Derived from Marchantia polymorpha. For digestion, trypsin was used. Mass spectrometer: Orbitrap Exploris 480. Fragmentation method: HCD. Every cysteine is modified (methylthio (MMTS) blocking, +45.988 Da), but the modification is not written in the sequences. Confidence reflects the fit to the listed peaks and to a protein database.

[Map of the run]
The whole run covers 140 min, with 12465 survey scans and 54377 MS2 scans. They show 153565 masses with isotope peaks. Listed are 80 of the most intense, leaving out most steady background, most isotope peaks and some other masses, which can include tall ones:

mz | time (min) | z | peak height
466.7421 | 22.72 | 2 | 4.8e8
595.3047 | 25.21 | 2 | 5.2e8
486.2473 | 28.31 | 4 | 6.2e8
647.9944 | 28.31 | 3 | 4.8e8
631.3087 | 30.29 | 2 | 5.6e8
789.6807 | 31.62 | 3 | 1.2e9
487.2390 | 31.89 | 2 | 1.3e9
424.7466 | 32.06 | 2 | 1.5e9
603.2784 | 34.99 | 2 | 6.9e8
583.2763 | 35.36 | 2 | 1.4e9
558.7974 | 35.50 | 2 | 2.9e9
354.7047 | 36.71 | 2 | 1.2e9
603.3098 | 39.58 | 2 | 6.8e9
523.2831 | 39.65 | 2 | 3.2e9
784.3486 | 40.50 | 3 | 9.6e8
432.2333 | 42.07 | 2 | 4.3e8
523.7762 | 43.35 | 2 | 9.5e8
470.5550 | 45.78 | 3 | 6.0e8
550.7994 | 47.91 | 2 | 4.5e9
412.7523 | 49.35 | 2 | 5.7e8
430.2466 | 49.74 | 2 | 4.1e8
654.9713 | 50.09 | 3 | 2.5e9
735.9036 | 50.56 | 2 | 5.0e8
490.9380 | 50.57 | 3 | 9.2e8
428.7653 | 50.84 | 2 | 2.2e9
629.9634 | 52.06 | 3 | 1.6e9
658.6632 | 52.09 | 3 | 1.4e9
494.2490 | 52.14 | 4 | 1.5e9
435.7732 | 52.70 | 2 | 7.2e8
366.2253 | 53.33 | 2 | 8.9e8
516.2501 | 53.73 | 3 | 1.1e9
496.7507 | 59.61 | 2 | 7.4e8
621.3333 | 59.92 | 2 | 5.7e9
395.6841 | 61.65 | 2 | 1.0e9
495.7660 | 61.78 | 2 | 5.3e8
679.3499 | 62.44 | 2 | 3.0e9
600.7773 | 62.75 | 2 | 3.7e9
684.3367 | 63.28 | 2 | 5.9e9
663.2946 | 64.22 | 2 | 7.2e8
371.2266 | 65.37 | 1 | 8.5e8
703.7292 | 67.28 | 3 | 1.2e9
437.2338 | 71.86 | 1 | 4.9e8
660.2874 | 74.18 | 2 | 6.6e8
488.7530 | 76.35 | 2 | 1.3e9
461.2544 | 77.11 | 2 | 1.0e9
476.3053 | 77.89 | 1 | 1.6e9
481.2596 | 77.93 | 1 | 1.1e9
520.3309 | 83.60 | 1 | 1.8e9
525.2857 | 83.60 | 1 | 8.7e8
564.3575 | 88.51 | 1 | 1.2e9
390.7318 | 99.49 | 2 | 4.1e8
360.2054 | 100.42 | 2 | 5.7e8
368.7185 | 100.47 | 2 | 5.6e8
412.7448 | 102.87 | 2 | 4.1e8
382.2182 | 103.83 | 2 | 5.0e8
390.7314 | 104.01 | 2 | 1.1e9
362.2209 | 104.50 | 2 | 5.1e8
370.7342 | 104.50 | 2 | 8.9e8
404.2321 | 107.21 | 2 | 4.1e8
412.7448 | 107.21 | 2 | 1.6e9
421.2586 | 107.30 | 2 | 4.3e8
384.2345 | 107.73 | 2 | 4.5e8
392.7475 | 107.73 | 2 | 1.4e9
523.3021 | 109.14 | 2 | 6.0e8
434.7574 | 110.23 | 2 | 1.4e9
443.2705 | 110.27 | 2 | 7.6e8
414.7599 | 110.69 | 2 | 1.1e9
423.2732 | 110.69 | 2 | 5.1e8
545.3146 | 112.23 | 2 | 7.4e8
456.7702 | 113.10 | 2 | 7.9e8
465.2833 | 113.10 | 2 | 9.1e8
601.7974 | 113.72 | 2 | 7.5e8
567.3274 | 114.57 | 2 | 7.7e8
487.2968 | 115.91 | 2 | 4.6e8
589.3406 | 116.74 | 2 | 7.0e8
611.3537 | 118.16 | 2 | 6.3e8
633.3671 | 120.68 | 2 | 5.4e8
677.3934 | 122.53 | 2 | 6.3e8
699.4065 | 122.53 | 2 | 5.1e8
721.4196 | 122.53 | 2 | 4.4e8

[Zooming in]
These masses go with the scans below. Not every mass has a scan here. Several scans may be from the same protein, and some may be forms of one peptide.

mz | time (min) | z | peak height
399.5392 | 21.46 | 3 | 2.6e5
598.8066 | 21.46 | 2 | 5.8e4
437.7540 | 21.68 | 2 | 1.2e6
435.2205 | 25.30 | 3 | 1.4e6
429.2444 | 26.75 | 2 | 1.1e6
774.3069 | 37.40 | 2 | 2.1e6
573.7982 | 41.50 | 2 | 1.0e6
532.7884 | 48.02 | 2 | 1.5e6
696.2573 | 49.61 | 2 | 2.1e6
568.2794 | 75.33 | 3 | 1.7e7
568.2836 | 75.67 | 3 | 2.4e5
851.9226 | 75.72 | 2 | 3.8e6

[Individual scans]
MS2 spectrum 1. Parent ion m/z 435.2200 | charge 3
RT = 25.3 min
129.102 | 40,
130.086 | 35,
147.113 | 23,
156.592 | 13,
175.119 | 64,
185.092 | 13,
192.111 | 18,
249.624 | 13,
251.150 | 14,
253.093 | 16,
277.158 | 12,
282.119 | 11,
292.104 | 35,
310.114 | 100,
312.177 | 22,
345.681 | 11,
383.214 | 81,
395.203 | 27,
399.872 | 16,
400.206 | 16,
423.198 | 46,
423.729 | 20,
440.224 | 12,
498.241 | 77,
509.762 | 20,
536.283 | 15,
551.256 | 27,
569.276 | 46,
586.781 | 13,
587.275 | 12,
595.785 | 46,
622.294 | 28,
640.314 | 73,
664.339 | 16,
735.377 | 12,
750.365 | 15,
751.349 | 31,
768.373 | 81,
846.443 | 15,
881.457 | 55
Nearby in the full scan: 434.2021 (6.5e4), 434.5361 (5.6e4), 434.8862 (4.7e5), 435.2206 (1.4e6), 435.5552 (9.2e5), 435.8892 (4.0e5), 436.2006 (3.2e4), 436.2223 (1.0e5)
Assignments: 156.59 (y2++), 175.12 (y1), 192.11 (y3++), 249.62 (y4++), 251.15 (int(HL)), 253.09 (int(DH)), 310.11 (int(GDH)), 312.18 (y2), 383.21 (y3), 395.20 (a4), 423.20 (b4), 498.24 (y4), 509.76 (y9++), 536.28 (b5), 569.28 (y5), 586.78 (y11-H2O++), 587.28 (y11-NH3++), 595.79 (y11++), 640.31 (y6), 664.34 (b6), 735.38 (b7), 750.37 (y7-H2O), 751.35 (y7-NH3), 768.37 (y7), 881.46 (y8)
Leading candidate: IGDHLQAADAHR
Est. probability: 99%
Protein: Exocyst complex component Sec10 (AXG93_1860s1140, A0A176VHB3)

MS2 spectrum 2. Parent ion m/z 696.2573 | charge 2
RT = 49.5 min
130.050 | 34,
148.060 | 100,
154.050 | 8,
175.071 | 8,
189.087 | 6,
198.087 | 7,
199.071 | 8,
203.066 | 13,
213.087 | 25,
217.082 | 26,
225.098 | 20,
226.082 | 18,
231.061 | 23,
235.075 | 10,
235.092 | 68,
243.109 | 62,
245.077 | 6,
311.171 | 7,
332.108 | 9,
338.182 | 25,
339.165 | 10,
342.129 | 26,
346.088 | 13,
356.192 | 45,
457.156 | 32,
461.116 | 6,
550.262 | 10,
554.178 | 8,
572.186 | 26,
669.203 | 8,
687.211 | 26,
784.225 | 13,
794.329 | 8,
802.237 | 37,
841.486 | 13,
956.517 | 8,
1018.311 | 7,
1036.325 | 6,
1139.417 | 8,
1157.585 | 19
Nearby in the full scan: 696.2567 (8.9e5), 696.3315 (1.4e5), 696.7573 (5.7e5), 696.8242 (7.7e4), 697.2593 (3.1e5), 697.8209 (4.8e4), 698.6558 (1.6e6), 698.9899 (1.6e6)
Assignments: 130.05 (y1-H2O), 148.06 (y1), 175.07 (int(DS-CO)), 203.07 (int(DS)), 213.09 (int(PD)), 217.08 (y2-H2O), 225.10 (b2-H2O), 226.08 (b2-NH3), 231.06 (int(DD)), 235.09 (y2), 243.11 (b2), 245.08 (int(DE)), 332.11 (y3-H2O), 338.18 (b3-H2O), 339.17 (b3-NH3), 342.13 (int(PDE)), 346.09 (int(DDD)), 356.19 (b3), 457.16 (int(PDED)), 461.12 (int(DDDD)), 550.26 (b5-H2O), 572.19 (int(PDEDD)), 687.21 (int(PDEDDD)), 794.33 (b7-H2O), 1018.31 (y9-H2O), 1036.33 (y9), 1139.42 (b10-H2O)
Leading candidate: QNLPDEDDDDSE
Est. probability: 90%
Protein: Methylcrotonoyl-CoA carboxylase subunit alpha, mitochondrial (AXG93_3437s1140, A0A176W0T2)

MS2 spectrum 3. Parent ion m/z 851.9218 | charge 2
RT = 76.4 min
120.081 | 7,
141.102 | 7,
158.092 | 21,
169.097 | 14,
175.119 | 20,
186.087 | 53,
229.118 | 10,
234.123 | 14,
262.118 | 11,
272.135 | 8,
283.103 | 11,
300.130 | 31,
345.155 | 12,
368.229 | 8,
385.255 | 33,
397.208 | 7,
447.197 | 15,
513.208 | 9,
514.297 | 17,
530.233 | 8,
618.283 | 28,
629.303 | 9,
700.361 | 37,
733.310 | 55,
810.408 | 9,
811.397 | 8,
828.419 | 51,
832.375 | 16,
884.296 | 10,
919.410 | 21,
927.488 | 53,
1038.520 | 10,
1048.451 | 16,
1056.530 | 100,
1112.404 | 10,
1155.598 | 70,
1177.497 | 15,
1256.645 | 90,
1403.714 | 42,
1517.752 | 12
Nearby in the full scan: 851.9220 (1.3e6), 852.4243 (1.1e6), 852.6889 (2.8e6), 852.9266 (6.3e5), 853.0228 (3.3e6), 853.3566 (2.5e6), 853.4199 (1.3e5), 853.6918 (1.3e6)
Assignments: 120.08 (F immonium), 158.09 (a2), 175.12 (y1), 186.09 (b2), 229.12 (int(VE)), 234.12 (int(NF-CO)), 262.12 (int(NF)), 272.14 (a3), 283.10 (b3-NH3), 300.13 (b3), 368.23 (y3-NH3), 385.26 (y3), 447.20 (b4), 514.30 (y4), 530.23 (b5-H2O), 629.30 (b6-H2O), 700.36 (y6), 810.41 (y7-H2O), 811.40 (y7-NH3), 828.42 (y7), 927.49 (y8), 1038.52 (y9-H2O), 1056.53 (y9), 1155.60 (y10), 1256.65 (y11), 1403.71 (y12), 1517.75 (y13)
Leading candidate: NANFTVEVQGEEPLR
Est. probability: 99%
Protein: Methylcrotonoyl-CoA carboxylase subunit alpha, mitochondrial (AXG93_3437s1140, A0A176W0T2)

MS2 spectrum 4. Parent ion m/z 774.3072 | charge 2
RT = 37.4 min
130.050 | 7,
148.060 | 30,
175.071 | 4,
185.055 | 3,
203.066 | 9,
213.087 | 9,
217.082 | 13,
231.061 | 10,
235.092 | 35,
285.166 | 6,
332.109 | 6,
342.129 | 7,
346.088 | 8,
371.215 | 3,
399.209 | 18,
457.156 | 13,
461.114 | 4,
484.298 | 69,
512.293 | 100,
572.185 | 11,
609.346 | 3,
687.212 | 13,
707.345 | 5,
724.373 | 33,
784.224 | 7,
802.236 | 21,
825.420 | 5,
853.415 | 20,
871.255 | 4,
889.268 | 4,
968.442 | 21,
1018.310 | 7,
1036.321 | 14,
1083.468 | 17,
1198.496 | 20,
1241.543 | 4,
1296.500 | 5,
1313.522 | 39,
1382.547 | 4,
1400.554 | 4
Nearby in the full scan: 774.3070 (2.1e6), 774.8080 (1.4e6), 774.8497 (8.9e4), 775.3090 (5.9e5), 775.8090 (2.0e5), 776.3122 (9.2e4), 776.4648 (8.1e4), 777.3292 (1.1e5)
Against scan 2, the neutral mass is about 156.10 Da heavier. The peaks in common include that scan's y1, y2 and y9. Shifted by that mass: that scan's b2 to 399.21 (b3 here), b3 to 512.29 (b4 here).
Assignments: 130.05 (y1-H2O), 148.06 (y1), 175.07 (int(DS-CO)), 185.06 (int(DS-H2O)), 203.07 (int(DS)), 213.09 (int(PD)), 217.08 (y2-H2O), 231.06 (int(DD)), 235.09 (y2), 285.17 (b2), 332.11 (y3-H2O), 342.13 (int(PDE)), 346.09 (int(DDD)), 371.22 (a3), 399.21 (b3), 457.16 (int(PDED)), 461.11 (int(DDDD)), 484.30 (a4), 512.29 (b4), 572.19 (int(PDEDD)), 609.35 (b5), 687.21 (int(PDEDDD)), 707.35 (b6-NH3), 724.37 (b6), 825.42 (a7), 853.42 (b7), 968.44 (b8), 1018.31 (y9-H2O), 1036.32 (y9), 1083.47 (b9), 1198.50 (b10), 1296.50 (b11-NH3), 1313.52 (b11), 1382.55 (b12-H2O), 1400.55 (b12)
Leading candidate: RQNLPDEDDDDSE
Est. probability: 99%
Protein: Methylcrotonoyl-CoA carboxylase subunit alpha, mitochondrial (AXG93_3437s1140, A0A176W0T2)

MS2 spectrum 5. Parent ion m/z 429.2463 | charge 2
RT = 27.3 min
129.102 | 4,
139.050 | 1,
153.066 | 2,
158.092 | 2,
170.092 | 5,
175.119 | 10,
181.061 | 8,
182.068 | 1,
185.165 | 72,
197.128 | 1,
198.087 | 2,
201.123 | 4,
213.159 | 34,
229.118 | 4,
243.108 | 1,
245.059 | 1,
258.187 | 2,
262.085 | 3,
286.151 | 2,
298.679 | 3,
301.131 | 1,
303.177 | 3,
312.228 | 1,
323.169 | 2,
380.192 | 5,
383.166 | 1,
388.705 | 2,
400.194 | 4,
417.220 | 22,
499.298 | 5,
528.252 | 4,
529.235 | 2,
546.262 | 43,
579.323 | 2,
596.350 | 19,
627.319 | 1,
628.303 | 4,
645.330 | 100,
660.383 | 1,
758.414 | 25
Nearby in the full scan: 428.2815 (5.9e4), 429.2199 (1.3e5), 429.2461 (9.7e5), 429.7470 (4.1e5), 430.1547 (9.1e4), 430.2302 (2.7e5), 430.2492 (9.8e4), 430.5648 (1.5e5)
Assignments: 158.09 (y1-NH3), 175.12 (y1), 185.17 (a2), 201.12 (int(VE-CO)), 213.16 (b2), 229.12 (int(VE)), 243.11 (int(NGA)), 286.15 (y3-NH3), 303.18 (y3), 312.23 (b3), 323.17 (y6++), 400.19 (y4-NH3), 417.22 (y4), 528.25 (y5-H2O), 529.24 (y5-NH3), 546.26 (y5), 627.32 (y6-H2O), 628.30 (y6-NH3), 645.33 (y6), 758.41 (y7)
Leading candidate: VLVENGAR
Est. probability: 99%
Protein: Methylcrotonoyl-CoA carboxylase subunit alpha, mitochondrial (AXG93_3437s1140, A0A176W0T2)

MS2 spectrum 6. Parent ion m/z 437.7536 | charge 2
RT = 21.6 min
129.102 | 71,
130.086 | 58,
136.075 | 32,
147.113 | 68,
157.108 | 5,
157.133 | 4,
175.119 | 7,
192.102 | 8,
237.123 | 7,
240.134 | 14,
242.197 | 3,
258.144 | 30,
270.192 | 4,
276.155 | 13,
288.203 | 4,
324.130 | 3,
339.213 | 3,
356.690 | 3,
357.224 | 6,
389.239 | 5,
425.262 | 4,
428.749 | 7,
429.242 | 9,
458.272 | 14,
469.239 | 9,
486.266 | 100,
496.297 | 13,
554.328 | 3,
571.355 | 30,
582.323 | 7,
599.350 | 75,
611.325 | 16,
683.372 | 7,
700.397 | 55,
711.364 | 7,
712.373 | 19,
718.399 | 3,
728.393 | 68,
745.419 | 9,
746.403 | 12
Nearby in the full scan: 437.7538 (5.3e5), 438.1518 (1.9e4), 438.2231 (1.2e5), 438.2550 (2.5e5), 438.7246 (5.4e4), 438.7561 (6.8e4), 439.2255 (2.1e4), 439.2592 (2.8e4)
Assignments: 129.10 (y1-H2O), 130.09 (y1-NH3), 147.11 (y1), 242.20 (a2), 258.14 (y2-H2O), 270.19 (b2), 276.16 (y2), 339.21 (b3-H2O), 357.22 (b3), 389.24 (y3), 428.75 (p-H2O++), 429.24 (p-NH3++), 458.27 (a4), 469.24 (b4-NH3), 486.27 (b4), 571.36 (a5), 582.32 (b5-NH3), 599.35 (b5), 700.40 (a6), 711.36 (b6-NH3), 718.40 (y6), 728.39 (b6)
Leading candidate: RISELEK
Est. probability: 95%
Protein: Exocyst complex component Sec10 (AXG93_1860s1140, A0A176VHB3)

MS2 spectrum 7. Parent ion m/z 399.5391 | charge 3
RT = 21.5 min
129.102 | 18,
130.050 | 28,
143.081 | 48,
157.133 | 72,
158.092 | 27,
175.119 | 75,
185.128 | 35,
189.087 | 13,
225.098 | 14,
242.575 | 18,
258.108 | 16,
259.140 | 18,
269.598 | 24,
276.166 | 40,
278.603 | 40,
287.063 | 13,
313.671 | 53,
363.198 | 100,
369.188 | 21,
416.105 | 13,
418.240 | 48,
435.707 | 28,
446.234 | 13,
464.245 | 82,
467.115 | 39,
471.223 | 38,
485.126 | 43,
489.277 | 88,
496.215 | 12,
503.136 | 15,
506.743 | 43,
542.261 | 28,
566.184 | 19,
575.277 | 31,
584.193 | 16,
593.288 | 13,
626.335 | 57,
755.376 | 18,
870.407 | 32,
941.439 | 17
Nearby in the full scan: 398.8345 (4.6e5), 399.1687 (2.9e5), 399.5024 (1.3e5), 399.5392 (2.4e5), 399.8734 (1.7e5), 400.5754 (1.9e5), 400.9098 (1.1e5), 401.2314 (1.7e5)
Assignments: 143.08 (int(AA)), 157.13 (a2), 158.09 (y1-NH3), 175.12 (y1), 185.13 (b2), 258.11 (int(AAD)), 259.14 (y2-NH3), 276.17 (y2), 313.67 (y6++), 369.19 (y7-H2O++), 418.24 (y4), 435.71 (y8++), 471.22 (y9++), 489.28 (y5), 506.74 (y10++), 542.26 (y11++), 626.34 (y6), 755.38 (y7), 870.41 (y8), 941.44 (y9)
Leading candidate: LAAADEHAAATR
Est. probability: 99%
Protein: GIY-YIG domain-containing protein (AXG93_1406s1090, A0A176W0C8)
Probably mixed in: ECHSVETSTR [z=3] - 363.20 (y3), 416.11 (b3), 464.25 (y4), 503.14 (b4), 593.29 (y5)

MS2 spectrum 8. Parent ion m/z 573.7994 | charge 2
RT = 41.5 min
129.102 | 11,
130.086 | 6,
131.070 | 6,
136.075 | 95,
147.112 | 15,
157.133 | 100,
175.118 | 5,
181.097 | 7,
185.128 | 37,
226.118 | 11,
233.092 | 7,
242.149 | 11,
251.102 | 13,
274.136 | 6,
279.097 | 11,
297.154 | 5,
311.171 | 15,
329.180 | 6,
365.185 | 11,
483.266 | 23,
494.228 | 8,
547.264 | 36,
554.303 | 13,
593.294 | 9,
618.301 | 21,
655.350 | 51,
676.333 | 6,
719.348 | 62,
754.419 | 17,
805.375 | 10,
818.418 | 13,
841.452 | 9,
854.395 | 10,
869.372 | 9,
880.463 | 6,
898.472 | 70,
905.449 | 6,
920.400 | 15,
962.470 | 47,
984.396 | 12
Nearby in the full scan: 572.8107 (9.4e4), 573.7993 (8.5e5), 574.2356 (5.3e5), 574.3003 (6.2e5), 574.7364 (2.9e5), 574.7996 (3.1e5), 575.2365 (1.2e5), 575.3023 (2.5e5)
Assignments: 157.13 (a2), 175.12 (y1), 185.13 (b2), 242.15 (b3), 311.17 (b4-H2O), 329.18 (b4), 483.27 (y5-CH4SO), 547.26 (y5), 554.30 (y6-CH4SO), 618.30 (y6), 655.35 (y7-CH4SO), 719.35 (y7), 754.42 (y8-CH4SO), 818.42 (y8), 841.45 (y9-CH4SO), 898.47 (y10-CH4SO), 905.45 (y9), 962.47 (y10)
Leading candidate: AIGSVTAPM[+15.9949]AGR
Est. probability: 98%
Protein: Methylcrotonoyl-CoA carboxylase subunit alpha, mitochondrial (AXG93_3437s1140, A0A176W0T2)

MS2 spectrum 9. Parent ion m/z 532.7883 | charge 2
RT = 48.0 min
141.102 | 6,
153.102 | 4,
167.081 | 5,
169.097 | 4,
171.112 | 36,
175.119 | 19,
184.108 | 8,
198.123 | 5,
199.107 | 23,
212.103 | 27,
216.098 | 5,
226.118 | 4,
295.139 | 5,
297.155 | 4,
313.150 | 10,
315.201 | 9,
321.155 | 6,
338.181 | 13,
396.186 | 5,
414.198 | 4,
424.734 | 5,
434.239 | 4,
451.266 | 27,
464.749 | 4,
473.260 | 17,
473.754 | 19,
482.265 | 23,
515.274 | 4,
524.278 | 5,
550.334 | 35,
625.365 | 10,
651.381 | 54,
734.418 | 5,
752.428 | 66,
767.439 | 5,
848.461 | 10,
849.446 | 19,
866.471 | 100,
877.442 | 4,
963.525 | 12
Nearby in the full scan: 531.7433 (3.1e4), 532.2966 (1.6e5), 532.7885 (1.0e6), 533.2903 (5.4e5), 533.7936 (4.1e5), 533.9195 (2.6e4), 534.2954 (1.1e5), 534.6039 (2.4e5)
Assignments: 171.11 (a2), 175.12 (y1), 184.11 (int(PN-CO)), 199.11 (b2), 212.10 (int(PN)), 216.10 (int(NT)), 295.14 (b3-H2O), 313.15 (b3), 321.16 (y2-NH3), 338.18 (y2), 396.19 (b4-H2O), 414.20 (b4), 424.73 (y7-H2O++), 434.24 (y3-NH3), 451.27 (y3), 473.26 (y8-H2O++), 473.75 (y8-NH3++), 482.27 (y8++), 524.28 (p-NH3++), 550.33 (y4), 651.38 (y5), 734.42 (y6-H2O), 752.43 (y6), 848.46 (y7-H2O), 849.45 (y7-NH3), 866.47 (y7), 963.53 (y8)
Leading candidate: TPNTTVLYR
Est. probability: 99%
Protein: EF-hand domain-containing protein (AXG93_4491s1180, A0A176WQD5)

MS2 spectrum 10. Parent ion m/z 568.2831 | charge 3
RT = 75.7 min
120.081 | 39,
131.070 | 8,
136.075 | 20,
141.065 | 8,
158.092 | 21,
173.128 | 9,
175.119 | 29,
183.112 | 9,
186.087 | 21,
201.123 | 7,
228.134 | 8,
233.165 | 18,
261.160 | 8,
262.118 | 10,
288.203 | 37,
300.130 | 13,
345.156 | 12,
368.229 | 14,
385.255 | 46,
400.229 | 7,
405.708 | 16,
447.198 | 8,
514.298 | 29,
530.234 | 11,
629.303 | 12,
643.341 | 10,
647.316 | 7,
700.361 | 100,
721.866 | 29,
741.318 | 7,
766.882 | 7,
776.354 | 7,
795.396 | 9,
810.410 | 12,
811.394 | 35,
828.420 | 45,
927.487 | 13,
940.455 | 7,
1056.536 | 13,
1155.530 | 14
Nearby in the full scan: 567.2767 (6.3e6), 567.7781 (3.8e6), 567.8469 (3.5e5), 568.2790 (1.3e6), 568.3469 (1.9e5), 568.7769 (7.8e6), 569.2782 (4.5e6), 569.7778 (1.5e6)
The same neutral mass as scan 3, at another charge. Recurring here: scan 3's b4, y1, y3, y4, y6, y7, y8 and y9.
Assignments: 120.08 (F immonium), 158.09 (a2), 173.13 (int(TV-CO)), 175.12 (y1), 183.11 (int(TV-H2O)), 186.09 (b2), 201.12 (int(TV)), 228.13 (int(VQ)), 262.12 (int(NF)), 288.20 (y2), 300.13 (b3), 368.23 (y3-NH3), 385.26 (y3), 405.71 (y7-H2O++), 447.20 (b4), 514.30 (y4), 530.23 (b5-H2O), 629.30 (b6-H2O), 643.34 (y5), 647.32 (b6), 700.36 (y6), 776.35 (b7), 810.41 (y7-H2O), 811.39 (y7-NH3), 828.42 (y7), 927.49 (y8), 1056.54 (y9)
Leading candidate: NANFTVEVQGEEPLR
Est. probability: 99%
Protein: Methylcrotonoyl-CoA carboxylase subunit alpha, mitochondrial (AXG93_3437s1140, A0A176W0T2)

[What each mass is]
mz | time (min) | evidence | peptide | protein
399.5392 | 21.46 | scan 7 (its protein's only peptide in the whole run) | LAAADEHAAATR | GIY-YIG domain-containing protein (A0A176W0C8) (rests on one peptide)
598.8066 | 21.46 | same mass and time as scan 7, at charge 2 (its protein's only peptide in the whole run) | LAAADEHAAATR | GIY-YIG domain-containing protein (A0A176W0C8) (rests on one peptide)
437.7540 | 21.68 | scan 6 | RISELEK | Exocyst complex component Sec10 (A0A176VHB3)
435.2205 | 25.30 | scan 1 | IGDHLQAADAHR | Exocyst complex component Sec10 (A0A176VHB3)
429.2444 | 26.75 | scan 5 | VLVENGAR | Methylcrotonoyl-CoA carboxylase subunit alpha, mitochondrial (A0A176W0T2)
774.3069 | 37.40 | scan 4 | RQNLPDEDDDDSE | Methylcrotonoyl-CoA carboxylase subunit alpha, mitochondrial (A0A176W0T2)
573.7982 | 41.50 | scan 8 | AIGSVTAPM[+15.9949]AGR | Methylcrotonoyl-CoA carboxylase subunit alpha, mitochondrial (A0A176W0T2)
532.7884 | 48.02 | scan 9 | TPNTTVLYR | EF-hand domain-containing protein (A0A176WQD5)
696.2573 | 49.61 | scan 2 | QNLPDEDDDDSE | Methylcrotonoyl-CoA carboxylase subunit alpha, mitochondrial (A0A176W0T2)
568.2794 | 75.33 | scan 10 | NANFTVEVQGEEPLR | Methylcrotonoyl-CoA carboxylase subunit alpha, mitochondrial (A0A176W0T2)
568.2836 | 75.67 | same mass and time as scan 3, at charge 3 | NANFTVEVQGEEPLR | Methylcrotonoyl-CoA carboxylase subunit alpha, mitochondrial (A0A176W0T2)
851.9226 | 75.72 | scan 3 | NANFTVEVQGEEPLR | Methylcrotonoyl-CoA carboxylase subunit alpha, mitochondrial (A0A176W0T2)

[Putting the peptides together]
- Scans 1 and 6: 2 peptides of Exocyst complex component Sec10 (AXG93_1860s1140, A0A176VHB3). These scans cover residues 222-228 and 254-265 of its 963 residues.
- Scans 2, 3, 4, 5, 8 and 10: 5 peptides of Methylcrotonoyl-CoA carboxylase subunit alpha, mitochondrial (AXG93_3437s1140, A0A176W0T2). These scans cover residues 623-637, 718-729, 733-740 and 791-803 of its 803 residues.